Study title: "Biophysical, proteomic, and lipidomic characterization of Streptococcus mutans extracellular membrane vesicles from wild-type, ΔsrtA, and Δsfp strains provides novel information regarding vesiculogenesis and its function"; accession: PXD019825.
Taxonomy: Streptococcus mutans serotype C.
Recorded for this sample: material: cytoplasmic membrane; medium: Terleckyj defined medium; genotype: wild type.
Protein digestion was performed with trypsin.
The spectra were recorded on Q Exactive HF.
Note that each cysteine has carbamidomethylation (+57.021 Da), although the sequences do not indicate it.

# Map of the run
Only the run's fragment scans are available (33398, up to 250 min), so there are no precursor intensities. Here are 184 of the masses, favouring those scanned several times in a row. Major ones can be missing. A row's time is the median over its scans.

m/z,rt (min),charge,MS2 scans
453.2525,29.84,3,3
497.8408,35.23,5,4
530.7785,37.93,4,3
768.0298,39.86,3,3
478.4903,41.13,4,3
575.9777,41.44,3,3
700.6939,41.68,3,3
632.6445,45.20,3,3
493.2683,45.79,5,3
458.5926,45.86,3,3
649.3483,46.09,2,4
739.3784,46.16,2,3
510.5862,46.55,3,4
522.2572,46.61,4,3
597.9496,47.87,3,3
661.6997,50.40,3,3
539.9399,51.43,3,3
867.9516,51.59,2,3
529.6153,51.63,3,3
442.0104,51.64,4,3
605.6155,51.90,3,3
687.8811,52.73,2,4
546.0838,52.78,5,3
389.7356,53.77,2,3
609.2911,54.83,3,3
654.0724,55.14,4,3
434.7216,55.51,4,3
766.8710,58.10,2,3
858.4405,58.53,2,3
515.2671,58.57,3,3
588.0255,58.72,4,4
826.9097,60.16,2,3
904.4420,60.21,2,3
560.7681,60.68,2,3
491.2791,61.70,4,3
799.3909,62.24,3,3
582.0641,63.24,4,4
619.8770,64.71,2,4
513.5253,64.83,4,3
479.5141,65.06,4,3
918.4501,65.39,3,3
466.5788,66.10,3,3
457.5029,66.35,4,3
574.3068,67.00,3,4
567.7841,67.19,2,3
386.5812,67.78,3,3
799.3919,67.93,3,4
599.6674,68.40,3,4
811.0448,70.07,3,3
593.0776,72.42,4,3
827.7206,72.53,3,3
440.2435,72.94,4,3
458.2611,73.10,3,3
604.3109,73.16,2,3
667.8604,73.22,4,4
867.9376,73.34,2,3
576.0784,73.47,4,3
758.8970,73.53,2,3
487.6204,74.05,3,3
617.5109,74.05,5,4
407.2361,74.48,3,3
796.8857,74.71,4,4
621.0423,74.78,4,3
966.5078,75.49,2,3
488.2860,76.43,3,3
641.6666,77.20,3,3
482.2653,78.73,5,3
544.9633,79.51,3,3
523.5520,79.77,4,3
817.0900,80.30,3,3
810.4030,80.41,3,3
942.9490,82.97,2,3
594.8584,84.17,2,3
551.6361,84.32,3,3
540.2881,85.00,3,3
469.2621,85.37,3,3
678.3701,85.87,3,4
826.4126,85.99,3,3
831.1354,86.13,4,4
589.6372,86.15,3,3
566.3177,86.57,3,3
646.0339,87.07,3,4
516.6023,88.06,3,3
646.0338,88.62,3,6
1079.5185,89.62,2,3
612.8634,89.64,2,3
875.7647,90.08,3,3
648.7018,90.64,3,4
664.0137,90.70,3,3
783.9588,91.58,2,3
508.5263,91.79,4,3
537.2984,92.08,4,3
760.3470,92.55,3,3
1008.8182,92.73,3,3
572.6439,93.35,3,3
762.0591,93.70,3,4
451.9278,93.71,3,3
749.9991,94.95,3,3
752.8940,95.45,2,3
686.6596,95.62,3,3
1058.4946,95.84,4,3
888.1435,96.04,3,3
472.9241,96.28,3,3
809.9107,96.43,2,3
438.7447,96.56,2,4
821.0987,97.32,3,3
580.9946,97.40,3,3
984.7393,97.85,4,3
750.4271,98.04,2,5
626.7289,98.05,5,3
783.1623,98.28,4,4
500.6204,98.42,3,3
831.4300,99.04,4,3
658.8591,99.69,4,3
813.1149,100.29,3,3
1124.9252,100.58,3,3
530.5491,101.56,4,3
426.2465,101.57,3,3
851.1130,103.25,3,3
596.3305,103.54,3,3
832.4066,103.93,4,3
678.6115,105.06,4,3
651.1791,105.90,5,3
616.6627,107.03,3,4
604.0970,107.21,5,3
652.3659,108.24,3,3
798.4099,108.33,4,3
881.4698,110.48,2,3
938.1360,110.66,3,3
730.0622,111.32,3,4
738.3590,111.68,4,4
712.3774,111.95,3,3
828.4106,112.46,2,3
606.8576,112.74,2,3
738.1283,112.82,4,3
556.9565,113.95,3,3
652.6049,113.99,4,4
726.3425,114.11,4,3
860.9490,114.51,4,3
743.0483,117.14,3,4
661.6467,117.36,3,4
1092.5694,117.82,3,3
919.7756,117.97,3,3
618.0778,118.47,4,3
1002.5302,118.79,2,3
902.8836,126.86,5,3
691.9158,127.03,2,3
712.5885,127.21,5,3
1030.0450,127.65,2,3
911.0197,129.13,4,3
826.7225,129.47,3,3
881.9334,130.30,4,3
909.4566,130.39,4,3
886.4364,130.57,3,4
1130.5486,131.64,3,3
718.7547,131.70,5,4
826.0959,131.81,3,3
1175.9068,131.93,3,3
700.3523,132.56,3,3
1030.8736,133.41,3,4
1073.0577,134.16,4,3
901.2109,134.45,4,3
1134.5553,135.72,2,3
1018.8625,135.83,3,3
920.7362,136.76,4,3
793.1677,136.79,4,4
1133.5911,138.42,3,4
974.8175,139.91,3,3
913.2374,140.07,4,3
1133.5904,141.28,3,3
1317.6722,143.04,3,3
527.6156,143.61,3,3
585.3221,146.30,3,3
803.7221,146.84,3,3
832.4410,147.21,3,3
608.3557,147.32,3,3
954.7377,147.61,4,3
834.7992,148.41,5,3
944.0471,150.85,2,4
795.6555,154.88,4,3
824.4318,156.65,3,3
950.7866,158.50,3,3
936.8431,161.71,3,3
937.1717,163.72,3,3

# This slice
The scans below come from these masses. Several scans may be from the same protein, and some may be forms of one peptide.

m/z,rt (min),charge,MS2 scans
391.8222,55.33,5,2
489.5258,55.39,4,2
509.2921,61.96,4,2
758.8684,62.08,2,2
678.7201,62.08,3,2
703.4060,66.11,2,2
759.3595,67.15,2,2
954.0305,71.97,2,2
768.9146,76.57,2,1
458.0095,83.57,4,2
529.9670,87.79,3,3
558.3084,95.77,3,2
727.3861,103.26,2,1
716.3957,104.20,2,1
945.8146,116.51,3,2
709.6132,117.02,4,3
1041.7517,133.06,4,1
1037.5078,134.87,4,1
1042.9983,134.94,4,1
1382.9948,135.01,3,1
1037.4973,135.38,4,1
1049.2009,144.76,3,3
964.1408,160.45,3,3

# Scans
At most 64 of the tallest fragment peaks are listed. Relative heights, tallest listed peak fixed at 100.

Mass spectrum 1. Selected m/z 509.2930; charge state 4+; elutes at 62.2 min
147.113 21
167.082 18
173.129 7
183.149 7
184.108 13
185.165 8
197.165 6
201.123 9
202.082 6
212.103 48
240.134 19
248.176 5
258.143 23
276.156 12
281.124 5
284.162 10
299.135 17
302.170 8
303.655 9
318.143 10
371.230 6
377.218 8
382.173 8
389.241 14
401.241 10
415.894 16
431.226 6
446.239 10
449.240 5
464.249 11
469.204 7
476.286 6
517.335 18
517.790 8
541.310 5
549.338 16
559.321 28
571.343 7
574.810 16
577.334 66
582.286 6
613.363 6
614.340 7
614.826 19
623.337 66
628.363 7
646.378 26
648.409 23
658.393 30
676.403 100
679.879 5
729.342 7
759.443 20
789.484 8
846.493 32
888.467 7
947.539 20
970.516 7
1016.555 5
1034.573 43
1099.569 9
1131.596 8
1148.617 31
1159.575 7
Proposed peptide: KFTSIVLPNSTSIEKIEK [99%]
Protein: ATP-dependent zinc metalloprotease FtsH (ftsH, Q8DWM7)
Annotated peaks:
147.113 21 y1
167.082 18 n/a
173.129 7 int SI-CO
183.149 7 n/a
184.108 13 int PN-CO
185.165 8 n/a
197.165 6 n/a
201.123 9 int SI
202.082 6 int NS
212.103 48 int PN
240.134 19 n/a
248.176 5 a2
258.143 23 y2-H2O
276.156 12 y2
281.124 5 int PNS-H2O
284.162 10 int TSI-H2O
299.135 17 int PNS
302.170 8 int TSI
303.655 9 n/a
318.143 10 n/a
371.230 6 y3-H2O
377.218 8 b3
382.173 8 n/a
389.241 14 y3
401.241 10 int TSIV
415.894 16 y11(3+)
431.226 6 n/a
446.239 10 b4-H2O
449.240 5 int FTSI
464.249 11 b4
469.204 7 n/a
476.286 6 n/a
517.335 18 y4
517.790 8 y9(2+)
541.310 5 n/a
549.338 16 a5
559.321 28 b5-H2O
571.343 7 n/a
574.810 16 y10(2+)
577.334 66 b5
582.286 6 n/a
613.363 6 n/a
614.340 7 n/a
614.826 19 y11-NH3(2+)
623.337 66 y11(2+)
628.363 7 y5-H2O
646.378 26 y5
648.409 23 a6
658.393 30 b6-H2O
676.403 100 b6
679.879 5 y12(2+)
729.342 7 n/a
759.443 20 n/a
789.484 8 b7
846.493 32 y7
888.467 7 n/a
947.539 20 y8
970.516 7 n/a
1016.555 5 y9-H2O
1034.573 43 y9
1099.569 9 n/a
1131.596 8 y10-NH3
1148.617 31 y10
1159.575 7 n/a

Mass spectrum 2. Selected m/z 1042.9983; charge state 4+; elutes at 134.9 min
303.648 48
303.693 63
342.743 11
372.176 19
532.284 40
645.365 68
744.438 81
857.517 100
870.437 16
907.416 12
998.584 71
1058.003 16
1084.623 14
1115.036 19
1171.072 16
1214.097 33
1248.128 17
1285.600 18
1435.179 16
Proposed peptide: GAGMGGGNDEREQTLNQLLIEMDGFEGNENIIVIAATNR and a sodium ion in place of a proton (+21.982 Da), position not fixed by the fragments [40%]
Protein: ATP-dependent zinc metalloprotease FtsH (ftsH, Q8DWM7), if the peptide is right
Annotated peaks:
303.648 48 n/a
303.693 63 n/a
342.743 11 n/a
372.176 19 n/a
532.284 40 y5
645.365 68 y6
744.438 81 y7
857.517 100 y8
870.437 16 y16(2+)
907.416 12 n/a
998.584 71 n/a
1058.003 16 y19(2+)
1084.623 14 n/a
1115.036 19 n/a
1171.072 16 y21(2+)
1214.097 33 n/a
1248.128 17 n/a
1285.600 18 n/a
1435.179 16 n/a

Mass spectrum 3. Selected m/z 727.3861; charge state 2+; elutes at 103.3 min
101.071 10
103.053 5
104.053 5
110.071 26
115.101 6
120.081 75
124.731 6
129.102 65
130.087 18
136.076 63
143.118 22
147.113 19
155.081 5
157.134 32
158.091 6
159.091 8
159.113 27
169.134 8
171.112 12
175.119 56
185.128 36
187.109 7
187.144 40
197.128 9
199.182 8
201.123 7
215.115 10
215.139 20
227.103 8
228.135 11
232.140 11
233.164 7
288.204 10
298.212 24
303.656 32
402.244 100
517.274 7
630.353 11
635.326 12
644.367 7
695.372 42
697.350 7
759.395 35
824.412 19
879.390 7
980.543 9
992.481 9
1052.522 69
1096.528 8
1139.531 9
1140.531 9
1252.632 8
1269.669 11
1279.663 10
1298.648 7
Proposed peptide: AIIFIDEIDAVGR and a sodium ion in place of a proton (+21.982 Da), position not fixed by the fragments [90%]
Protein: ATP-dependent zinc metalloprotease FtsH (ftsH, Q8DWM7)
Annotated peaks:
101.071 10 n/a
103.053 5 n/a
104.053 5 n/a
110.071 26 n/a
115.101 6 n/a
120.081 75 immonium F
124.731 6 n/a
129.102 65 n/a
130.087 18 n/a
136.076 63 n/a
143.118 22 int AV-CO
147.113 19 n/a
155.081 5 n/a
157.134 32 a2
158.091 6 y1-NH3
159.091 8 n/a
159.113 27 n/a
169.134 8 n/a
171.112 12 int AV
175.119 56 y1
185.128 36 b2
187.109 7 n/a
187.144 40 n/a
197.128 9 n/a
199.182 8 n/a
201.123 7 n/a
215.115 10 y2-NH3
215.139 20 n/a
227.103 8 n/a
228.135 11 int AVG
232.140 11 y2
233.164 7 n/a
288.204 10 n/a
298.212 24 b3
303.656 32 n/a
402.244 100 y4
517.274 7 y5
630.353 11 y6
635.326 12 y11(2+)
644.367 7 n/a
695.372 42 b6
697.350 7 n/a
759.395 35 y7
824.412 19 b7
879.390 7 y8-NH3
980.543 9 n/a
992.481 9 y9-NH3
1052.522 69 b9
1096.528 8 n/a
1139.531 9 y10-NH3
1140.531 9 y10-NH3 M+1
1252.632 8 y11-NH3
1269.669 11 n/a
1279.663 10 b12
1298.648 7 n/a

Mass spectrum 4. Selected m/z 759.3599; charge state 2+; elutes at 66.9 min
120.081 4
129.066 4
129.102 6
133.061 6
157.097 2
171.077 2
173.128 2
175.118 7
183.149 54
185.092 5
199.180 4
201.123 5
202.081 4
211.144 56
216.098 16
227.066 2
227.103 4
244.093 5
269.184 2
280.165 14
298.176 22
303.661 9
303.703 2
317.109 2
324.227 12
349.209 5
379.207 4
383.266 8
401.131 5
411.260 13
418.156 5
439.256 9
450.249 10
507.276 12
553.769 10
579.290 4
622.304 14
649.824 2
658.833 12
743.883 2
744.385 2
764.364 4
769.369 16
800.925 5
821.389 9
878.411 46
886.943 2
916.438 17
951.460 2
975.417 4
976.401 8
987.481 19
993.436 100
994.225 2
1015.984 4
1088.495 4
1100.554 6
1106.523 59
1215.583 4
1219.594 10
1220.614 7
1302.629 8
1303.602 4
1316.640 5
Proposed peptide: TNSDLAFFN(deam)GTTTK [99%]
Protein: ATP-dependent zinc metalloprotease FtsH (ftsH, Q8DWM7)
Annotated peaks:
120.081 4 immonium F
129.066 4 n/a
129.102 6 y1-H2O
133.061 6 n/a
157.097 2 n/a
171.077 2 n/a
173.128 2 n/a
175.118 7 n/a
183.149 54 n/a
185.092 5 n/a
199.180 4 n/a
201.123 5 n/a
202.081 4 int NS
211.144 56 n/a
216.098 16 b2
227.066 2 n/a
227.103 4 n/a
244.093 5 n/a
269.184 2 n/a
280.165 14 n/a
298.176 22 n/a
303.661 9 n/a
303.703 2 n/a
317.109 2 int NSD
324.227 12 n/a
349.209 5 y3
379.207 4 n/a
383.266 8 n/a
401.131 5 b4-NH3
411.260 13 n/a
418.156 5 b4
439.256 9 n/a
450.249 10 y4
507.276 12 y5
553.769 10 n/a
579.290 4 n/a
622.304 14 y6
649.824 2 n/a
658.833 12 n/a
743.883 2 n/a
744.385 2 n/a
764.364 4 n/a
769.369 16 y7
800.925 5 n/a
821.389 9 n/a
878.411 46 b8-H2O
886.943 2 n/a
916.438 17 y8
951.460 2 n/a
975.417 4 n/a
976.401 8 n/a
987.481 19 y9
993.436 100 b9-H2O
994.225 2 n/a
1015.984 4 n/a
1088.495 4 n/a
1100.554 6 y10
1106.523 59 n/a
1215.583 4 y11
1219.594 10 n/a
1220.614 7 n/a
1302.629 8 y12
1303.602 4 n/a
1316.640 5 n/a

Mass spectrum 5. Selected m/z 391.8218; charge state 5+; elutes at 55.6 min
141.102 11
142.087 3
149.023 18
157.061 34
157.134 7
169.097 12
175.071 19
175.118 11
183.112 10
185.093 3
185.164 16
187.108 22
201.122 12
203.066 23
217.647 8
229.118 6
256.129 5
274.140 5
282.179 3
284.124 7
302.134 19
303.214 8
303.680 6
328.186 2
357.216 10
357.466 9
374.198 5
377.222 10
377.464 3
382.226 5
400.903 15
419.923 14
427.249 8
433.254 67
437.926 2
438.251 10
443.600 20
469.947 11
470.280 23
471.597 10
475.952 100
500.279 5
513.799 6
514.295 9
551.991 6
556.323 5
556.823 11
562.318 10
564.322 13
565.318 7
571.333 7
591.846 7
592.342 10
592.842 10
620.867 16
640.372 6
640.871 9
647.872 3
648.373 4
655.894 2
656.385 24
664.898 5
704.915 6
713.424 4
Proposed peptide: SDVLDPALLRPGRFDRK [99%]
Protein: ATP-dependent zinc metalloprotease FtsH (ftsH, Q8DWM7)
Annotated peaks:
141.102 11 int PA-CO
142.087 3 n/a
149.023 18 n/a
157.061 34 n/a
157.134 7 n/a
169.097 12 int PA
175.071 19 a2
175.118 11 n/a
183.112 10 n/a
185.093 3 n/a
185.164 16 n/a
187.108 22 n/a
201.122 12 int LD-CO
203.066 23 b2
217.647 8 n/a
229.118 6 int LD
256.129 5 n/a
274.140 5 a3
282.179 3 int PAL
284.124 7 b3-H2O
302.134 19 b3
303.214 8 y2
303.680 6 n/a
328.186 2 int DVL
357.216 10 n/a
357.466 9 n/a
374.198 5 n/a
377.222 10 n/a
377.464 3 n/a
382.226 5 y9(3+)
400.903 15 n/a
419.923 14 y10(3+)
427.249 8 n/a
433.254 67 n/a
437.926 2 n/a
438.251 10 n/a
443.600 20 y11(3+)
469.947 11 n/a
470.280 23 n/a
471.597 10 n/a
475.952 100 y12(3+)
500.279 5 n/a
513.799 6 n/a
514.295 9 y13(3+)
551.991 6 y14(3+)
556.323 5 n/a
556.823 11 n/a
562.318 10 n/a
564.322 13 y9-NH3(2+)
565.318 7 n/a
571.333 7 n/a
591.846 7 n/a
592.342 10 n/a
592.842 10 n/a
620.867 16 y10-NH3(2+)
640.372 6 n/a
640.871 9 n/a
647.872 3 n/a
648.373 4 n/a
655.894 2 y11-H2O(2+)
656.385 24 y11-NH3(2+)
664.898 5 y11(2+)
704.915 6 y12-NH3(2+)
713.424 4 y12(2+)

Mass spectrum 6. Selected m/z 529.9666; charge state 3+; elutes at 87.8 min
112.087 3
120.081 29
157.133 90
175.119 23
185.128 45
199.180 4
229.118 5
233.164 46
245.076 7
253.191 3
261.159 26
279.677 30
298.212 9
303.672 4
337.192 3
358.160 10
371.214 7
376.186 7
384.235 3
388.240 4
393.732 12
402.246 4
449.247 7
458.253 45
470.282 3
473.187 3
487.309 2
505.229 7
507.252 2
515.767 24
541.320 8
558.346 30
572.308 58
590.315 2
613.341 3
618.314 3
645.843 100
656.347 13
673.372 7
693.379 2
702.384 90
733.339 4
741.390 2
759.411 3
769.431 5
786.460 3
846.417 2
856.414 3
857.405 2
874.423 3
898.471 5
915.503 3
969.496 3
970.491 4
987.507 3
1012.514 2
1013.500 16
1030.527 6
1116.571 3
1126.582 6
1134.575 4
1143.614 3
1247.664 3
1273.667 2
Relative to scan 3, the neutral mass is about 134.12 Da heavier. Recurring here: scan 3's b2, b3 and y1. Shifted by that mass, divided by the ion's charge: scan 3's y11(2+) to 702.384 (y12(2+) here).
Proposed peptide: AIIFIDEIDAVGRR [99%]
Protein: ATP-dependent zinc metalloprotease FtsH (ftsH, Q8DWM7)
Annotated peaks:
112.087 3 immonium R-NH3
120.081 29 immonium F
157.133 90 a2
175.119 23 y1
185.128 45 b2
199.180 4 n/a
229.118 5 int ID
233.164 46 int IF-CO
245.076 7 int DE
253.191 3 n/a
261.159 26 int IF
279.677 30 y5(2+)
298.212 9 b3
303.672 4 n/a
337.192 3 y6(2+)
358.160 10 int IDE
371.214 7 y3-NH3
376.186 7 int FID
384.235 3 int AVGR
388.240 4 y3
393.732 12 y7(2+)
402.246 4 n/a
449.247 7 y8-H2O(2+)
458.253 45 y8(2+)
470.282 3 y4-NH3
473.187 3 int DEID
487.309 2 y4
505.229 7 int FIDE
507.252 2 y9-NH3(2+)
515.767 24 y9(2+)
541.320 8 y5-NH3
558.346 30 y5
572.308 58 y10(2+)
590.315 2 n/a
613.341 3 n/a
618.314 3 n/a
645.843 100 y11(2+)
656.347 13 y6-NH3
673.372 7 y6
693.379 2 y12-H2O(2+)
702.384 90 y12(2+)
733.339 4 n/a
741.390 2 n/a
759.411 3 n/a
769.431 5 y7-NH3
786.460 3 y7
846.417 2 n/a
856.414 3 n/a
857.405 2 n/a
874.423 3 n/a
898.471 5 y8-NH3
915.503 3 n/a
969.496 3 n/a
970.491 4 n/a
987.507 3 n/a
1012.514 2 y9-H2O
1013.500 16 y9-NH3
1030.527 6 n/a
1116.571 3 n/a
1126.582 6 y10-NH3
1134.575 4 n/a
1143.614 3 y10
1247.664 3 n/a
1273.667 2 n/a

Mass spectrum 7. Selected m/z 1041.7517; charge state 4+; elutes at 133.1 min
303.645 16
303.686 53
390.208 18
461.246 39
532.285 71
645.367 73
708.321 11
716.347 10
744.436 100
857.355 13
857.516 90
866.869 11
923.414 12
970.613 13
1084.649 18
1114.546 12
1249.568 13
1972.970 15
Proposed peptide: GAGM(ox)GGGNDEREQTLNQLLIEMDGFEGNENIIVIAATNR as its M+1 isotope [20%]; or GAGMGGGNDEREQTLNQLLIEM(ox)DGFEGNENIIVIAATNR as its M+1 isotope [20%]; or GAGM(ox)GGGN(deam)DEREQTLNQLLIEMDGFEGNENIIVIAATNR [10%]; or GAGM(ox)GGGNDEREQTLN(deam)QLLIEMDGFEGNENIIVIAATNR [5%]
Protein: ATP-dependent zinc metalloprotease FtsH (ftsH, Q8DWM7), if the peptide is right
Annotated peaks for the leading candidate:
303.645 16 n/a
303.686 53 n/a
390.208 18 y3
461.246 39 y4
532.285 71 y5
645.367 73 y6
708.321 11 n/a
716.347 10 n/a
744.436 100 y7
857.355 13 b17-H2O(2+)
857.516 90 y8
866.869 11 n/a
923.414 12 n/a
970.613 13 y9
1084.649 18 y10
1114.546 12 n/a
1249.568 13 n/a
1972.970 15 n/a

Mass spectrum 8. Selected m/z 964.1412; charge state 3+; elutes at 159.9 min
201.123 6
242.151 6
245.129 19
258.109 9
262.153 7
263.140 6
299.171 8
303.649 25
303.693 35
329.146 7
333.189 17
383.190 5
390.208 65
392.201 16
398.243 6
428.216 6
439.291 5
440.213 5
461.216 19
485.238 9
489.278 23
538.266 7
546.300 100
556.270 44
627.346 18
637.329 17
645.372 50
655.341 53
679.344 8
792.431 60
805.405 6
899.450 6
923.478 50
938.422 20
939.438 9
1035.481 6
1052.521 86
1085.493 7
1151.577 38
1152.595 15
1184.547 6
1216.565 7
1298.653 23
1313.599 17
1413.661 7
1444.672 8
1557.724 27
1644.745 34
Proposed peptide: AVAGEAGVPFFSISGSDFVEMFVGVGASR [99%]
Protein: ATP-dependent zinc metalloprotease FtsH (ftsH, Q8DWM7)
Annotated peaks:
201.123 6 int SI
242.151 6 b3
245.129 19 y2-NH3
258.109 9 int AGE
262.153 7 y2
263.140 6 n/a
299.171 8 b4
303.649 25 n/a
303.693 35 n/a
329.146 7 int AGEA
333.189 17 y3
383.190 5 n/a
390.208 65 y4
392.201 16 n/a
398.243 6 n/a
428.216 6 b5
439.291 5 n/a
440.213 5 n/a
461.216 19 n/a
485.238 9 n/a
489.278 23 y5
538.266 7 b7-H2O
546.300 100 y6
556.270 44 b7
627.346 18 y7-H2O
637.329 17 b8-H2O
645.372 50 y7
655.341 53 b8
679.344 8 int PFFSIS
792.431 60 y8
805.405 6 n/a
899.450 6 b10
923.478 50 y9
938.422 20 n/a
939.438 9 n/a
1035.481 6 y10-NH3
1052.521 86 y10
1085.493 7 n/a
1151.577 38 y11
1152.595 15 n/a
1184.547 6 n/a
1216.565 7 n/a
1298.653 23 y12
1313.599 17 n/a
1413.661 7 y13
1444.672 8 n/a
1557.724 27 y15
1644.745 34 y16

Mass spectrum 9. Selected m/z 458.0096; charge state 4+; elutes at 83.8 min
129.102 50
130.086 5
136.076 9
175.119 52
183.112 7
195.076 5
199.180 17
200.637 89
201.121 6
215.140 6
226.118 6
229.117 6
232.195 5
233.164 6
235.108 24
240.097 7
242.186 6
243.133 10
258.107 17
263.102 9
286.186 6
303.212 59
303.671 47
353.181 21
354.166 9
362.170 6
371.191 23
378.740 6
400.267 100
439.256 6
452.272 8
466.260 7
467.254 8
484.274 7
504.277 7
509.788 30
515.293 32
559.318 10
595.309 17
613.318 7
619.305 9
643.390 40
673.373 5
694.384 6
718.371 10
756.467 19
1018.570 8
Proposed peptide: QELIEVVDFLKDPKR [99%]
Protein: ATP-dependent zinc metalloprotease FtsH (ftsH, Q8DWM7)
Annotated peaks:
129.102 50 n/a
130.086 5 n/a
136.076 9 n/a
175.119 52 y1
183.112 7 n/a
195.076 5 n/a
199.180 17 n/a
200.637 89 y3(2+)
201.121 6 int EV-CO
215.140 6 int EL-CO
226.118 6 n/a
229.117 6 int EV
232.195 5 n/a
233.164 6 n/a
235.108 24 int DF-CO
240.097 7 b2-H2O
242.186 6 int LK
243.133 10 int EL
258.107 17 b2
263.102 9 int DF
286.186 6 y2-NH3
303.212 59 y2
303.671 47 n/a
353.181 21 b3-H2O
354.166 9 b3-NH3
362.170 6 int VDF
371.191 23 b3
378.740 6 y6(2+)
400.267 100 y3
439.256 6 n/a
452.272 8 y7(2+)
466.260 7 b4-H2O
467.254 8 b4-NH3
484.274 7 b4
504.277 7 int DFLK
509.788 30 y8(2+)
515.293 32 y4
559.318 10 y9(2+)
595.309 17 b5-H2O
613.318 7 b5
619.305 9 n/a
643.390 40 y5
673.373 5 y11(2+)
694.384 6 b6-H2O
718.371 10 n/a
756.467 19 y6
1018.570 8 y8

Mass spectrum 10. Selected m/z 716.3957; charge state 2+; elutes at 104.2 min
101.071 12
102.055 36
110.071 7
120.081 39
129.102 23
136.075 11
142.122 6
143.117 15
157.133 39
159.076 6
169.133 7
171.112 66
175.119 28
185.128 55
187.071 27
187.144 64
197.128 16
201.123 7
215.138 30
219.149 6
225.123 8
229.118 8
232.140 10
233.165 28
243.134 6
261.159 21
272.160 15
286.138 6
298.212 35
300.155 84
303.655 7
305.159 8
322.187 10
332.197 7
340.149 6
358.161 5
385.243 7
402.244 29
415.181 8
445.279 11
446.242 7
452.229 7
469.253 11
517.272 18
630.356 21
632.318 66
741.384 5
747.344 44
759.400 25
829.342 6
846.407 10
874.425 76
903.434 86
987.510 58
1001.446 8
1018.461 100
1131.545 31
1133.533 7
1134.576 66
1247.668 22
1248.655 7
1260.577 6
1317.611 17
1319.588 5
Compared with scan 3, this peptide measures about 21.98 Da lighter. Recurring here: that scan's b2, b3, y1, y2, y4, y5, y6 and y7.
Proposed peptide: AIIFIDEIDAVGR [99%]
Protein: ATP-dependent zinc metalloprotease FtsH (ftsH, Q8DWM7)
Annotated peaks:
101.071 12 n/a
102.055 36 immonium E
110.071 7 n/a
120.081 39 immonium F
129.102 23 n/a
136.075 11 n/a
142.122 6 n/a
143.117 15 n/a
157.133 39 a2
159.076 6 n/a
169.133 7 n/a
171.112 66 n/a
175.119 28 y1
185.128 55 b2
187.071 27 n/a
187.144 64 n/a
197.128 16 n/a
201.123 7 n/a
215.138 30 n/a
219.149 6 n/a
225.123 8 n/a
229.118 8 n/a
232.140 10 y2
233.165 28 n/a
243.134 6 n/a
261.159 21 n/a
272.160 15 n/a
286.138 6 int DAV
298.212 35 b3
300.155 84 n/a
303.655 7 n/a
305.159 8 n/a
322.187 10 n/a
332.197 7 n/a
340.149 6 int IDE-H2O
358.161 5 int IDE
385.243 7 n/a
402.244 29 y4
415.181 8 n/a
445.279 11 b4
446.242 7 n/a
452.229 7 n/a
469.253 11 n/a
517.272 18 y5
630.356 21 y6
632.318 66 n/a
741.384 5 y7-H2O
747.344 44 n/a
759.400 25 y7
829.342 6 n/a
846.407 10 n/a
874.425 76 y8
903.434 86 n/a
987.510 58 y9
1001.446 8 n/a
1018.461 100 n/a
1131.545 31 n/a
1133.533 7 n/a
1134.576 66 y10
1247.668 22 y11
1248.655 7 n/a
1260.577 6 n/a
1317.611 17 n/a
1319.588 5 n/a
Another precursor seems to contribute: LGEIDGVDYFFR (2+), giving b2 171.112, b3 300.155, y2 322.187, y3 469.253, y4 632.318, y5 747.344, y6 846.407, y7 903.434, y8 1018.461, y9 1131.545, y11 1317.611

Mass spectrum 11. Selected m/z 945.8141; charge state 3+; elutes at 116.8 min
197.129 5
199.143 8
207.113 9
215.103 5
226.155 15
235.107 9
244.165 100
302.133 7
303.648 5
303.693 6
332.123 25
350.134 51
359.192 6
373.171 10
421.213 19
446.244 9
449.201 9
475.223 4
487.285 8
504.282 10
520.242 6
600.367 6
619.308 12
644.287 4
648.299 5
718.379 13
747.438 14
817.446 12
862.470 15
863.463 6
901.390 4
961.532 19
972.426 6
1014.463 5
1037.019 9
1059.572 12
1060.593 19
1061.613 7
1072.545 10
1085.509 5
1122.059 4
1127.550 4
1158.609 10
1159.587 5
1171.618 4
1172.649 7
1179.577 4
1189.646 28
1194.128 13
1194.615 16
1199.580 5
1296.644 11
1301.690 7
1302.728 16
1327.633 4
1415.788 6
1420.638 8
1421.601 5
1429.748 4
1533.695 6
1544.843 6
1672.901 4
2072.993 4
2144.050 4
Proposed peptide: FSDVAGAEEEKQELIEVVDFLKDPK [99%]
Protein: ATP-dependent zinc metalloprotease FtsH (ftsH, Q8DWM7)
Annotated peaks:
197.129 5 n/a
199.143 8 int VV
207.113 9 a2
215.103 5 int DV
226.155 15 y2-H2O
235.107 9 b2
244.165 100 y2
302.133 7 int SDV
303.648 5 n/a
303.693 6 n/a
332.123 25 b3-H2O
350.134 51 b3
359.192 6 y3
373.171 10 int SDVA
421.213 19 n/a
446.244 9 n/a
449.201 9 b4
475.223 4 n/a
487.285 8 y4
504.282 10 int DFLK
520.242 6 b5
600.367 6 y5
619.308 12 n/a
644.287 4 n/a
648.299 5 b7
718.379 13 n/a
747.438 14 y6
817.446 12 n/a
862.470 15 y7
863.463 6 n/a
901.390 4 n/a
961.532 19 y8
972.426 6 n/a
1014.463 5 n/a
1037.019 9 n/a
1059.572 12 n/a
1060.593 19 y9
1061.613 7 n/a
1072.545 10 n/a
1085.509 5 n/a
1122.059 4 n/a
1127.550 4 n/a
1158.609 10 y20(2+)
1159.587 5 n/a
1171.618 4 y10-H2O
1172.649 7 n/a
1179.577 4 n/a
1189.646 28 y10
1194.128 13 y21(2+)
1194.615 16 n/a
1199.580 5 n/a
1296.644 11 b23(2+)
1301.690 7 n/a
1302.728 16 y11
1327.633 4 n/a
1415.788 6 y12
1420.638 8 b13
1421.601 5 n/a
1429.748 4 n/a
1533.695 6 b14
1544.843 6 y13
1672.901 4 y14
2072.993 4 n/a
2144.050 4 n/a

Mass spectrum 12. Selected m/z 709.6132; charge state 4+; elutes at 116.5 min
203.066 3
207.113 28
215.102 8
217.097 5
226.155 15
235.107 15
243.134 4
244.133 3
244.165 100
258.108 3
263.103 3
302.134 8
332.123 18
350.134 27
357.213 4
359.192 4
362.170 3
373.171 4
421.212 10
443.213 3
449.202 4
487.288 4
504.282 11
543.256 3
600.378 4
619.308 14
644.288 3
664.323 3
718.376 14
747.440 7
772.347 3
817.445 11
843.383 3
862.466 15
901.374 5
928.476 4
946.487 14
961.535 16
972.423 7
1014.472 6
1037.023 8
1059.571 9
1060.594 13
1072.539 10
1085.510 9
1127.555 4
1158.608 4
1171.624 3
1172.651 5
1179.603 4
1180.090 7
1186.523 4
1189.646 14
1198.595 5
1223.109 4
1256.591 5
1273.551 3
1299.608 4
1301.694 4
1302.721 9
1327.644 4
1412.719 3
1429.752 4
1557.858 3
The same neutral mass as scan 11, in a different charge state and at about the same time. The peaks in common include that scan's y4, y6, y7, y8, y9, y10, y11 and y20(2+).
Proposed peptide: FSDVAGAEEEKQELIEVVDFLKDPK [99%]
Protein: ATP-dependent zinc metalloprotease FtsH (ftsH, Q8DWM7)
Annotated peaks:
203.066 3 int SD
207.113 28 a2
215.102 8 int DV
217.097 5 b2-H2O
226.155 15 y2-H2O
235.107 15 b2
243.134 4 int EL
244.133 3 n/a
244.165 100 y2
258.108 3 int QE
263.103 3 int DF
302.134 8 int SDV
332.123 18 b3-H2O
350.134 27 b3
357.213 4 int LKD
359.192 4 y3
362.170 3 int VDF
373.171 4 int SDVA
421.212 10 n/a
443.213 3 int EVVD
449.202 4 b4
487.288 4 y4
504.282 11 int DFLK
543.256 3 n/a
600.378 4 n/a
619.308 14 n/a
644.288 3 n/a
664.323 3 n/a
718.376 14 n/a
747.440 7 y6
772.347 3 n/a
817.445 11 n/a
843.383 3 n/a
862.466 15 y7
901.374 5 n/a
928.476 4 n/a
946.487 14 n/a
961.535 16 y8
972.423 7 n/a
1014.472 6 n/a
1037.023 8 n/a
1059.571 9 n/a
1060.594 13 y9
1072.539 10 n/a
1085.510 9 n/a
1127.555 4 n/a
1158.608 4 y20(2+)
1171.624 3 n/a
1172.651 5 n/a
1179.603 4 n/a
1180.090 7 n/a
1186.523 4 n/a
1189.646 14 y10
1198.595 5 n/a
1223.109 4 n/a
1256.591 5 n/a
1273.551 3 n/a
1299.608 4 n/a
1301.694 4 n/a
1302.721 9 y11
1327.644 4 n/a
1412.719 3 n/a
1429.752 4 n/a
1557.858 3 n/a

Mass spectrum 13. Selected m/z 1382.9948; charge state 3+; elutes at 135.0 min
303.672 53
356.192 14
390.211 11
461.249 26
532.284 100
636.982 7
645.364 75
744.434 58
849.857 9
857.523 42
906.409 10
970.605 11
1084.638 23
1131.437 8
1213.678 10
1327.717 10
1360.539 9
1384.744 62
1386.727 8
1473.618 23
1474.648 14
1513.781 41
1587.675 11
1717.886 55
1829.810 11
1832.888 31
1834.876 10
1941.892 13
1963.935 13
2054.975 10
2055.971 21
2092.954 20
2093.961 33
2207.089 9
Proposed peptide: GAGMGGGNDEREQTLNQLLIEMDGFEGNENIIVIAATNR [99%]
Protein: ATP-dependent zinc metalloprotease FtsH (ftsH, Q8DWM7)
Annotated peaks:
303.672 53 n/a
356.192 14 int LNQ
390.211 11 y3
461.249 26 y4
532.284 100 y5
636.982 7 n/a
645.364 75 y6
744.434 58 y7
849.857 9 b17-NH3(2+)
857.523 42 y8
906.409 10 b18-NH3(2+)
970.605 11 y9
1084.638 23 y10
1131.437 8 b12
1213.678 10 y11
1327.717 10 y12
1360.539 9 b14
1384.744 62 y13
1386.727 8 n/a
1473.618 23 b15
1474.648 14 n/a
1513.781 41 y14
1587.675 11 b16
1717.886 55 y16
1829.810 11 n/a
1832.888 31 y17
1834.876 10 b35-H2O(2+)
1941.892 13 b19
1963.935 13 y18
2054.975 10 b20
2055.971 21 b20 M+1
2092.954 20 y19
2093.961 33 y19 M+1
2207.089 9 n/a

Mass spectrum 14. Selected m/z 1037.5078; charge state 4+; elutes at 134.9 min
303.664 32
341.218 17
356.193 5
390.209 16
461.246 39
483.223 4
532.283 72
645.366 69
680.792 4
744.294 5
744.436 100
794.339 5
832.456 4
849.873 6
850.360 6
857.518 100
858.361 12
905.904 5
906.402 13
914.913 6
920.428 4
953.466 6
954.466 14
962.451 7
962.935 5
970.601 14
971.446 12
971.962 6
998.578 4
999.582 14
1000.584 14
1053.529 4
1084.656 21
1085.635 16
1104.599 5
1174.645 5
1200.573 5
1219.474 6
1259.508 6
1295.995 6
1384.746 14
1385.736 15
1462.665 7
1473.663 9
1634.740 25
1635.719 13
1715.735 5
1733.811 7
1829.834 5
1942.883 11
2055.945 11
The same neutral mass as scan 13, in a different charge state and at about the same time. Recurring here: scan 13's y4, y5, y6, y7, y8, y9, y10 and y13.
Proposed peptide: GAGMGGGNDEREQTLNQLLIEMDGFEGNENIIVIAATNR [90%]
Protein: ATP-dependent zinc metalloprotease FtsH (ftsH, Q8DWM7)
Annotated peaks:
303.664 32 n/a
341.218 17 int NII
356.193 5 int LNQ
390.209 16 y3
461.246 39 y4
483.223 4 n/a
532.283 72 y5
645.366 69 y6
680.792 4 n/a
744.294 5 n/a
744.436 100 y7
794.339 5 b16(2+)
832.456 4 n/a
849.873 6 b17-NH3(2+)
850.360 6 n/a
857.518 100 y8
858.361 12 b17(2+)
905.904 5 b18-H2O(2+)
906.402 13 b18-NH3(2+)
914.913 6 b18(2+)
920.428 4 n/a
953.466 6 n/a
954.466 14 n/a
962.451 7 b19-H2O(2+)
962.935 5 b19-NH3(2+)
970.601 14 y9
971.446 12 b19(2+)
971.962 6 n/a
998.578 4 n/a
999.582 14 n/a
1000.584 14 n/a
1053.529 4 n/a
1084.656 21 y10
1085.635 16 n/a
1104.599 5 n/a
1174.645 5 n/a
1200.573 5 n/a
1219.474 6 n/a
1259.508 6 b13
1295.995 6 n/a
1384.746 14 y13
1385.736 15 n/a
1462.665 7 n/a
1473.663 9 n/a
1634.740 25 n/a
1635.719 13 n/a
1715.735 5 b17
1733.811 7 n/a
1829.834 5 n/a
1942.883 11 n/a
2055.945 11 n/a

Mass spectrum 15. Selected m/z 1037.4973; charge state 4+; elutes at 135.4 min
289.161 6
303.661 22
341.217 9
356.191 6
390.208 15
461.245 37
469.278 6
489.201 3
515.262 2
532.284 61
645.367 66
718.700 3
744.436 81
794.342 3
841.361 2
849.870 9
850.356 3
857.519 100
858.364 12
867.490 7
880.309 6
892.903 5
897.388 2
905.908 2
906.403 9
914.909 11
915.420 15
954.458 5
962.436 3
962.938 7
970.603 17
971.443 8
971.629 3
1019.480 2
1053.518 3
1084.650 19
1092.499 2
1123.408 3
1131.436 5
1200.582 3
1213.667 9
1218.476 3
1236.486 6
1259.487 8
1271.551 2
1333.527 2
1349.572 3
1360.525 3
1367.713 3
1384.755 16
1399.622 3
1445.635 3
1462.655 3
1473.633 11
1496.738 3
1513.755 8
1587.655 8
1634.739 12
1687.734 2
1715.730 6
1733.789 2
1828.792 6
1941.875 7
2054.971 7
Same neutral mass as scan 13, at another charge and at about the same time. Recurring here: scan 13's y5, y6, y7, y8, y9, y10, y11 and y13.
Proposed peptide: GAGMGGGNDEREQTLNQLLIEMDGFEGNENIIVIAATNR [99%]
Protein: ATP-dependent zinc metalloprotease FtsH (ftsH, Q8DWM7)
Annotated peaks:
289.161 6 y2
303.661 22 n/a
341.217 9 int NII
356.191 6 int LNQ
390.208 15 y3
461.245 37 y4
469.278 6 int LNQL
489.201 3 int IEMD
515.262 2 y5-NH3
532.284 61 y5
645.367 66 y6
718.700 3 n/a
744.436 81 y7
794.342 3 b16(2+)
841.361 2 n/a
849.870 9 b17-NH3(2+)
850.356 3 n/a
857.519 100 y8
858.364 12 b17(2+)
867.490 7 n/a
880.309 6 n/a
892.903 5 n/a
897.388 2 n/a
905.908 2 b18-H2O(2+)
906.403 9 b18-NH3(2+)
914.909 11 b18(2+)
915.420 15 n/a
954.458 5 n/a
962.436 3 b19-H2O(2+)
962.938 7 b19-NH3(2+)
970.603 17 y9
971.443 8 b19(2+)
971.629 3 n/a
1019.480 2 b20-NH3(2+)
1053.518 3 n/a
1084.650 19 y10
1092.499 2 n/a
1123.408 3 n/a
1131.436 5 b12
1200.582 3 n/a
1213.667 9 y11
1218.476 3 n/a
1236.486 6 n/a
1259.487 8 b13
1271.551 2 n/a
1333.527 2 n/a
1349.572 3 n/a
1360.525 3 n/a
1367.713 3 y13-NH3
1384.755 16 y13
1399.622 3 n/a
1445.635 3 a15
1462.655 3 n/a
1473.633 11 b15
1496.738 3 n/a
1513.755 8 n/a
1587.655 8 b16
1634.739 12 n/a
1687.734 2 a17
1715.730 6 b17
1733.789 2 n/a
1828.792 6 b18
1941.875 7 b19
2054.971 7 b20

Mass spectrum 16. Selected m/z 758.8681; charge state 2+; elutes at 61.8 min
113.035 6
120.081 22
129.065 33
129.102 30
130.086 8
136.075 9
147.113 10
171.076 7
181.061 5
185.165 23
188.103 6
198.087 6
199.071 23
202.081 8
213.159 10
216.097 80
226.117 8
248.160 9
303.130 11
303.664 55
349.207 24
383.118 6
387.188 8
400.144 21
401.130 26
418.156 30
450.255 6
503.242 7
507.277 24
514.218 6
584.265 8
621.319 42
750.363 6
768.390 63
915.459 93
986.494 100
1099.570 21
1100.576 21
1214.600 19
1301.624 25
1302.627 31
Relative to scan 4, the neutral mass is about 0.98 Da lighter. The peaks in common include scan 4's b2, b4, y3, y4 and y5. Shifted by that mass: scan 4's y6 to 621.319, y7 to 768.390, y8 to 915.459, y9 to 986.494, y10 to 1099.570.
Proposed peptide: TNSDLAFFNGTTTK [99%]
Protein: ATP-dependent zinc metalloprotease FtsH (ftsH, Q8DWM7)
Annotated peaks:
113.035 6 n/a
120.081 22 immonium F
129.065 33 n/a
129.102 30 y1-H2O
130.086 8 y1-NH3
136.075 9 n/a
147.113 10 y1
171.076 7 n/a
181.061 5 n/a
185.165 23 n/a
188.103 6 a2
198.087 6 b2-H2O
199.071 23 b2-NH3
202.081 8 int NS
213.159 10 n/a
216.097 80 b2
226.117 8 n/a
248.160 9 y2
303.130 11 b3
303.664 55 n/a
349.207 24 y3
383.118 6 n/a
387.188 8 int SDLA
400.144 21 b4-H2O
401.130 26 b4-NH3
418.156 30 b4
450.255 6 y4
503.242 7 n/a
507.277 24 y5
514.218 6 b5-NH3
584.265 8 b6-H2O
621.319 42 y6
750.363 6 n/a
768.390 63 y7
915.459 93 y8
986.494 100 y9
1099.570 21 y10
1100.576 21 y10 M+1
1214.600 19 y11
1301.624 25 y12
1302.627 31 y12 M+1

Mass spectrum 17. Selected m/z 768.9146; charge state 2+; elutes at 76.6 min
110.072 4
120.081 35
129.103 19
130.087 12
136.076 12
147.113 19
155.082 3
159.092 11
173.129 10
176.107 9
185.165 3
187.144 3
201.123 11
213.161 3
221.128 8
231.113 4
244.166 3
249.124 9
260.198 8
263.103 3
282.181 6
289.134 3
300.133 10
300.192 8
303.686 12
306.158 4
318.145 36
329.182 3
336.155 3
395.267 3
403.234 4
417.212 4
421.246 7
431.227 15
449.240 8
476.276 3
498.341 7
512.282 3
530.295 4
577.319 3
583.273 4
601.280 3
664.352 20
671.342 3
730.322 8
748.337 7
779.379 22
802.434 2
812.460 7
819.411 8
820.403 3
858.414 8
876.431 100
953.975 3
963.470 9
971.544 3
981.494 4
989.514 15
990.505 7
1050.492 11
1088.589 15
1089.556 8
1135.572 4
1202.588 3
Proposed peptide: FTSIVLPN(deam)STSIEK [98%]
Protein: ATP-dependent zinc metalloprotease FtsH (ftsH, Q8DWM7)
Annotated peaks:
110.072 4 n/a
120.081 35 immonium F
129.103 19 y1-H2O
130.087 12 y1-NH3
136.076 12 n/a
147.113 19 y1
155.082 3 n/a
159.092 11 n/a
173.129 10 int SI-CO
176.107 9 n/a
185.165 3 int IV-CO
187.144 3 n/a
201.123 11 int SI
213.161 3 int IV
221.128 8 a2
231.113 4 b2-H2O
244.166 3 n/a
249.124 9 b2
260.198 8 n/a
263.103 3 n/a
282.181 6 int SIV-H2O
289.134 3 n/a
300.133 10 n/a
300.192 8 int SIV
303.686 12 n/a
306.158 4 n/a
318.145 36 b3-H2O
329.182 3 n/a
336.155 3 b3
395.267 3 n/a
403.234 4 n/a
417.212 4 n/a
421.246 7 a4
431.227 15 b4-H2O
449.240 8 b4
476.276 3 y4
498.341 7 n/a
512.282 3 n/a
530.295 4 b5-H2O
577.319 3 y5
583.273 4 n/a
601.280 3 int PN(deam)STSI
664.352 20 y6
671.342 3 n/a
730.322 8 n/a
748.337 7 n/a
779.379 22 y7
802.434 2 n/a
812.460 7 n/a
819.411 8 n/a
820.403 3 n/a
858.414 8 y8-H2O
876.431 100 y8
953.975 3 n/a
963.470 9 n/a
971.544 3 n/a
981.494 4 n/a
989.514 15 y9
990.505 7 n/a
1050.492 11 n/a
1088.589 15 y10
1089.556 8 n/a
1135.572 4 n/a
1202.588 3 n/a

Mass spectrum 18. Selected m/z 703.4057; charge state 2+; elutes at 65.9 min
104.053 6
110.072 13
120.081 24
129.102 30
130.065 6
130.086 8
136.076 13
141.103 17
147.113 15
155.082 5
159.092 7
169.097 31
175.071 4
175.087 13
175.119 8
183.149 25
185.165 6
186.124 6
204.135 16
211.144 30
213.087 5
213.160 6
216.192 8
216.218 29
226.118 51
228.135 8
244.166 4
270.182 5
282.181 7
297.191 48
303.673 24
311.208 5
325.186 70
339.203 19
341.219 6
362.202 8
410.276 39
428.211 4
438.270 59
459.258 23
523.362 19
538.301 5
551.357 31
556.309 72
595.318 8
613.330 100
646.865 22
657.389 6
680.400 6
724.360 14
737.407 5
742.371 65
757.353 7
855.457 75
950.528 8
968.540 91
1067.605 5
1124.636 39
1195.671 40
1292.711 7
Proposed peptide: IPAGVLLEGPPGTGK [99%]
Protein: ATP-dependent zinc metalloprotease FtsH (ftsH, Q8DWM7)
Annotated peaks:
104.053 6 n/a
110.072 13 n/a
120.081 24 n/a
129.102 30 y1-H2O
130.065 6 n/a
130.086 8 y1-NH3
136.076 13 n/a
141.103 17 int PA-CO
147.113 15 y1
155.082 5 int GP
159.092 7 n/a
169.097 31 int PA
175.071 4 n/a
175.087 13 n/a
175.119 8 n/a
183.149 25 a2
185.165 6 int VL-CO
186.124 6 y2-H2O
204.135 16 y2
211.144 30 b2
213.087 5 n/a
213.160 6 int VL
216.192 8 n/a
216.218 29 n/a
226.118 51 int PAG
228.135 8 int AGV
244.166 4 n/a
270.182 5 int GVL
282.181 7 b3
297.191 48 n/a
303.673 24 n/a
311.208 5 a4
325.186 70 int PAGV
339.203 19 b4
341.219 6 int AGVL
362.202 8 y4
410.276 39 a5
428.211 4 n/a
438.270 59 b5
459.258 23 y5
523.362 19 a6
538.301 5 y6-H2O
551.357 31 b6
556.309 72 y6
595.318 8 y7-H2O
613.330 100 y7
646.865 22 y14(2+)
657.389 6 n/a
680.400 6 n/a
724.360 14 y8-H2O
737.407 5 n/a
742.371 65 y8
757.353 7 n/a
855.457 75 y9
950.528 8 y10-H2O
968.540 91 y10
1067.605 5 y11
1124.636 39 y12
1195.671 40 y13
1292.711 7 y14

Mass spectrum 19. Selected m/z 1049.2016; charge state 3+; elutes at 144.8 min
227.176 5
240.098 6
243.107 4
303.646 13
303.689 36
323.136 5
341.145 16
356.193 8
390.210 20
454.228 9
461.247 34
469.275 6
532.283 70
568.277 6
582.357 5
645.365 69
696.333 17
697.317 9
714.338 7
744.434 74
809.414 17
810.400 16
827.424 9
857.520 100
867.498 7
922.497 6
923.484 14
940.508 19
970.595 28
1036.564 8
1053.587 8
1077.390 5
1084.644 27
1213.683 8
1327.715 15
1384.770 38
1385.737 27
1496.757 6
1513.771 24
Against scan 15, the neutral mass is about 1001.38 Da lighter. Shared peaks include scan 15's y5, y6, y7, y8, y9, y10, y11 and y13. Shifted by that mass: that scan's b17 to 714.338 (b6 here), b18 to 827.424 (b7 here), b19 to 940.508 (b8 here), b20 to 1053.587 (b9 here).
Proposed peptide: EQTLNQLLIEMDGFEGNENIIVIAATNR [99%]
Protein: ATP-dependent zinc metalloprotease FtsH (ftsH, Q8DWM7)
Annotated peaks:
227.176 5 int LL
240.098 6 b2-H2O
243.107 4 int NQ
303.646 13 n/a
303.689 36 n/a
323.136 5 n/a
341.145 16 b3-H2O
356.193 8 int LNQ
390.210 20 y3
454.228 9 b4-H2O
461.247 34 y4
469.275 6 int LNQL
532.283 70 y5
568.277 6 b5-H2O
582.357 5 n/a
645.365 69 y6
696.333 17 b6-H2O
697.317 9 b6-NH3
714.338 7 b6
744.434 74 y7
809.414 17 b7-H2O
810.400 16 b7-NH3
827.424 9 b7
857.520 100 y8
867.498 7 n/a
922.497 6 b8-H2O
923.484 14 b8-NH3
940.508 19 b8
970.595 28 y9
1036.564 8 b9-NH3
1053.587 8 b9
1077.390 5 n/a
1084.644 27 y10
1213.683 8 y11
1327.715 15 y12
1384.770 38 y13
1385.737 27 n/a
1496.757 6 y14-NH3
1513.771 24 y14

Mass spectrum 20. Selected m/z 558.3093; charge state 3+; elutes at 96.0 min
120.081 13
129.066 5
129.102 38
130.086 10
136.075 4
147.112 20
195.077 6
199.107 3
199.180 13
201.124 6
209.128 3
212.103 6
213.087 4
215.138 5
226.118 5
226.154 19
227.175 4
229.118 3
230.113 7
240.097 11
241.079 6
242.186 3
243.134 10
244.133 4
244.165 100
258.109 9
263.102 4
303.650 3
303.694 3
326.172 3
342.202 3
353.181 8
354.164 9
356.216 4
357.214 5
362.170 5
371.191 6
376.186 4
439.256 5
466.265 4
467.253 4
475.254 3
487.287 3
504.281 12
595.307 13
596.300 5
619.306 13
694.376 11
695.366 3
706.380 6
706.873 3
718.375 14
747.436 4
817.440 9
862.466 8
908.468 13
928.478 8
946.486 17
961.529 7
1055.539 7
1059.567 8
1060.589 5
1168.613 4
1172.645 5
Compared with scan 9, this peptide measures about 156.10 Da lighter. The peaks in common include scan 9's b2 and b3. Moved by the same mass: scan 9's y2 to 147.112 (y1 here), y3 to 244.165 (y2 here), y5 to 487.287 (y4 here), y8 to 862.466 (y7 here).
Proposed peptide: QELIEVVDFLKDPK [99%]
Protein: ATP-dependent zinc metalloprotease FtsH (ftsH, Q8DWM7)
Annotated peaks:
120.081 13 immonium F
129.066 5 n/a
129.102 38 y1-H2O
130.086 10 y1-NH3
136.075 4 n/a
147.112 20 y1
195.077 6 n/a
199.107 3 n/a
199.180 13 int LI-CO
201.124 6 int EV-CO
209.128 3 n/a
212.103 6 n/a
213.087 4 int DP
215.138 5 int EL-CO
226.118 5 n/a
226.154 19 y2-H2O
227.175 4 int LI
229.118 3 int EV
230.113 7 a2
240.097 11 b2-H2O
241.079 6 b2-NH3
242.186 3 int LK
243.134 10 int EL
244.133 4 n/a
244.165 100 y2
258.109 9 b2
263.102 4 int DF
303.650 3 n/a
303.694 3 n/a
326.172 3 n/a
342.202 3 int IEV
353.181 8 b3-H2O
354.164 9 b3-NH3
356.216 4 int ELI
357.214 5 int LKD
362.170 5 int VDF
371.191 6 b3
376.186 4 int DFL
439.256 5 n/a
466.265 4 b4-H2O
467.253 4 b4-NH3
475.254 3 int VDFL
487.287 3 y4
504.281 12 int DFLK
595.307 13 b5-H2O
596.300 5 n/a
619.306 13 n/a
694.376 11 b6-H2O
695.366 3 b6-NH3
706.380 6 b12-H2O(2+)
706.873 3 b12-NH3(2+)
718.375 14 n/a
747.436 4 y6
817.440 9 n/a
862.466 8 y7
908.468 13 b8-H2O
928.478 8 n/a
946.486 17 n/a
961.529 7 y8
1055.539 7 b9-H2O
1059.567 8 n/a
1060.589 5 y9
1168.613 4 b10-H2O
1172.645 5 n/a

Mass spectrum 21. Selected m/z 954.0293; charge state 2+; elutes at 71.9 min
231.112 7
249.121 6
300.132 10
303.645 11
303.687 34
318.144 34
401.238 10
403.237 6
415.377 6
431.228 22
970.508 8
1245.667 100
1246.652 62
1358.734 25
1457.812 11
Proposed peptide: FTSIVLPNSTSIEKIEK as its M+1 isotope [90%]
Protein: ATP-dependent zinc metalloprotease FtsH (ftsH, Q8DWM7)
Annotated peaks:
231.112 7 b2-H2O
249.121 6 b2
300.132 10 n/a
303.645 11 n/a
303.687 34 n/a
318.144 34 b3-H2O
401.238 10 int TSIV
403.237 6 n/a
415.377 6 n/a
431.228 22 b4-H2O
970.508 8 n/a
1245.667 100 y11
1246.652 62 n/a
1358.734 25 y12
1457.812 11 y13

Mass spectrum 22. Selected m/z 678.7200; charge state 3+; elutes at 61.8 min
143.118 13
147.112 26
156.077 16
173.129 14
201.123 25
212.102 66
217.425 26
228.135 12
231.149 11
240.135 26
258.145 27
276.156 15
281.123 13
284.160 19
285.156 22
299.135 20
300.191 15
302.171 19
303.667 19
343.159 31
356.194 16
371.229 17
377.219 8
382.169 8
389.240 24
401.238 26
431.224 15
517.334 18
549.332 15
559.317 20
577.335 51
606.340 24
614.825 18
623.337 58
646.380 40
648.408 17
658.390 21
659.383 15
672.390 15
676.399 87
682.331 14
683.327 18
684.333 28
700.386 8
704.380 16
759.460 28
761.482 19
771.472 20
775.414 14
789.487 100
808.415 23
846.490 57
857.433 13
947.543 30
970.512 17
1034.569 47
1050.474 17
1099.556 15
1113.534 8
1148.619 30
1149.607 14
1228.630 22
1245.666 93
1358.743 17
The same neutral mass as scan 1, at another charge and at about the same time. Shared peaks include scan 1's y3, y4, y5, y7, y8, y9, y10 and y11(2+).
Proposed peptide: KFTSIVLPNSTSIEKIEK [99%]
Protein: ATP-dependent zinc metalloprotease FtsH (ftsH, Q8DWM7)
Annotated peaks:
143.118 13 n/a
147.112 26 y1
156.077 16 n/a
173.129 14 int SI-CO
201.123 25 int SI
212.102 66 int PN
217.425 26 n/a
228.135 12 n/a
231.149 11 n/a
240.135 26 n/a
258.145 27 y2-H2O
276.156 15 y2
281.123 13 int PNS-H2O
284.160 19 int TSI-H2O
285.156 22 n/a
299.135 20 int PNS
300.191 15 int SIV
302.171 19 int TSI
303.667 19 n/a
343.159 31 n/a
356.194 16 n/a
371.229 17 y3-H2O
377.219 8 b3
382.169 8 n/a
389.240 24 y3
401.238 26 int TSIV
431.224 15 n/a
517.334 18 y4
549.332 15 n/a
559.317 20 b5-H2O
577.335 51 b5
606.340 24 n/a
614.825 18 y11-NH3(2+)
623.337 58 y11(2+)
646.380 40 y5
648.408 17 a6
658.390 21 b6-H2O
659.383 15 b6-NH3
672.390 15 n/a
676.399 87 b6
682.331 14 n/a
683.327 18 n/a
684.333 28 n/a
700.386 8 n/a
704.380 16 n/a
759.460 28 y6
761.482 19 n/a
771.472 20 b7-H2O
775.414 14 n/a
789.487 100 b7
808.415 23 n/a
846.490 57 y7
857.433 13 n/a
947.543 30 y8
970.512 17 n/a
1034.569 47 y9
1050.474 17 n/a
1099.556 15 n/a
1113.534 8 n/a
1148.619 30 y10
1149.607 14 n/a
1228.630 22 y11-NH3
1245.666 93 y11
1358.743 17 y12

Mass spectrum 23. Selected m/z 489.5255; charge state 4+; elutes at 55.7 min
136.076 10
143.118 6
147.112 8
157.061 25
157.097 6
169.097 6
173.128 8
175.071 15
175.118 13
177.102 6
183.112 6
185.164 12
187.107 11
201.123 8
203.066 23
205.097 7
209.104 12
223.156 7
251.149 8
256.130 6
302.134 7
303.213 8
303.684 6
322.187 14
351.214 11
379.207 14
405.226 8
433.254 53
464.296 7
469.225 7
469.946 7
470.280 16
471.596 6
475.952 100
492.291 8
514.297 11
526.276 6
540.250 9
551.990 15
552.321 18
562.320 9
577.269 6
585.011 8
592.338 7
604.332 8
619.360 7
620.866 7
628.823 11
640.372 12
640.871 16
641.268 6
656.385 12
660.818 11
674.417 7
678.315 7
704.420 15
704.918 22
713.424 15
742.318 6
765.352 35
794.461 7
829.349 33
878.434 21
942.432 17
The same neutral mass as scan 5, at another charge and at about the same time. The peaks in common include scan 5's b2, b3, y2, y12(2+), y12(3+), y13(3+) and y14(3+).
Proposed peptide: SDVLDPALLRPGRFDRK [90%]
Protein: ATP-dependent zinc metalloprotease FtsH (ftsH, Q8DWM7)
Annotated peaks:
136.076 10 n/a
143.118 6 n/a
147.112 8 y1
157.061 25 n/a
157.097 6 n/a
169.097 6 n/a
173.128 8 n/a
175.071 15 a2
175.118 13 n/a
177.102 6 n/a
183.112 6 n/a
185.164 12 n/a
187.107 11 n/a
201.123 8 n/a
203.066 23 b2
205.097 7 n/a
209.104 12 n/a
223.156 7 n/a
251.149 8 n/a
256.130 6 n/a
302.134 7 b3
303.213 8 y2
303.684 6 n/a
322.187 14 n/a
351.214 11 n/a
379.207 14 n/a
405.226 8 n/a
433.254 53 n/a
464.296 7 n/a
469.225 7 n/a
469.946 7 n/a
470.280 16 n/a
471.596 6 n/a
475.952 100 y12(3+)
492.291 8 n/a
514.297 11 y13(3+)
526.276 6 n/a
540.250 9 n/a
551.990 15 y14(3+)
552.321 18 y14(3+) M+1
562.320 9 n/a
577.269 6 n/a
585.011 8 y15(3+)
592.338 7 n/a
604.332 8 n/a
619.360 7 n/a
620.866 7 y10-NH3(2+)
628.823 11 n/a
640.372 12 n/a
640.871 16 n/a
641.268 6 n/a
656.385 12 y11-NH3(2+)
660.818 11 n/a
674.417 7 n/a
678.315 7 n/a
704.420 15 y12-H2O(2+)
704.918 22 y12-NH3(2+)
713.424 15 y12(2+)
742.318 6 n/a
765.352 35 n/a
794.461 7 n/a
829.349 33 n/a
878.434 21 n/a
942.432 17 n/a
Another precursor seems to contribute: FGLAHISTGDM(ox)FR (3+), giving y1 175.118, b2 205.097, y2 322.187, y3 469.225, b5 526.276, y5 641.268, y6 742.318, y7 829.349, y8 942.432

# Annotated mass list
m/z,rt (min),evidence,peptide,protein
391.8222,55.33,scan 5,SDVLDPALLRPGRFDRK,ftsH
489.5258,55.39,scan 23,SDVLDPALLRPGRFDRK,ftsH
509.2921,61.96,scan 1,KFTSIVLPNSTSIEKIEK,ftsH
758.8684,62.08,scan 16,TNSDLAFFNGTTTK,ftsH
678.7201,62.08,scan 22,KFTSIVLPNSTSIEKIEK,ftsH
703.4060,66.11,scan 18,IPAGVLLEGPPGTGK,ftsH
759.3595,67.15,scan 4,TNSDLAFFN(deam)GTTTK,ftsH
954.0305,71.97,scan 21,FTSIVLPNSTSIEKIEK as its M+1 isotope,ftsH
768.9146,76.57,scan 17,FTSIVLPN(deam)STSIEK,ftsH
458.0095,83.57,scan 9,QELIEVVDFLKDPKR,ftsH
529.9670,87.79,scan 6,AIIFIDEIDAVGRR,ftsH
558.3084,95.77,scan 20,QELIEVVDFLKDPK,ftsH
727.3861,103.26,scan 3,"AIIFIDEIDAVGR, carrying a sodium ion in place of a proton (+21.982 Da) at an undetermined site",ftsH
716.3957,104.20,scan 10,AIIFIDEIDAVGR,ftsH
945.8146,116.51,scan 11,FSDVAGAEEEKQELIEVVDFLKDPK,ftsH
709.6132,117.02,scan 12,FSDVAGAEEEKQELIEVVDFLKDPK,ftsH
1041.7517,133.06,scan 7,GAGM(ox)GGGNDEREQTLNQLLIEMDGFEGNENIIVIAATNR as its M+1 isotope (only a guess),"ftsH, if the peptide is right"
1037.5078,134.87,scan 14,GAGMGGGNDEREQTLNQLLIEMDGFEGNENIIVIAATNR,ftsH
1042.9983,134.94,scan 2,GAGMGGGNDEREQTLNQLLIEMDGFEGNENIIVIAATNR with a sodium ion in place of a proton (+21.982 Da) (unlocalised) (only a guess),"ftsH, if the peptide is right"
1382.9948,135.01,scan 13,GAGMGGGNDEREQTLNQLLIEMDGFEGNENIIVIAATNR,ftsH
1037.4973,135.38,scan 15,GAGMGGGNDEREQTLNQLLIEMDGFEGNENIIVIAATNR,ftsH
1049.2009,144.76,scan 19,EQTLNQLLIEMDGFEGNENIIVIAATNR,ftsH
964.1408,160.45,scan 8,AVAGEAGVPFFSISGSDFVEMFVGVGASR,ftsH

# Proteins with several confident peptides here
- Scans 1, 3, 4, 5, 6, 8, 9, 10, 11, 12, 13, 14, 15, 16, 17, 18, 19, 20, 21, 22 and 23: 14 peptides of ATP-dependent zinc metalloprotease FtsH (ftsH, Q8DWM7). These scans cover residues 81-94, 97-114, 185-210, 218-232, 238-266, 280-293 and 295-350 of its 656 residues. Scans 2 and 7 may belong here too.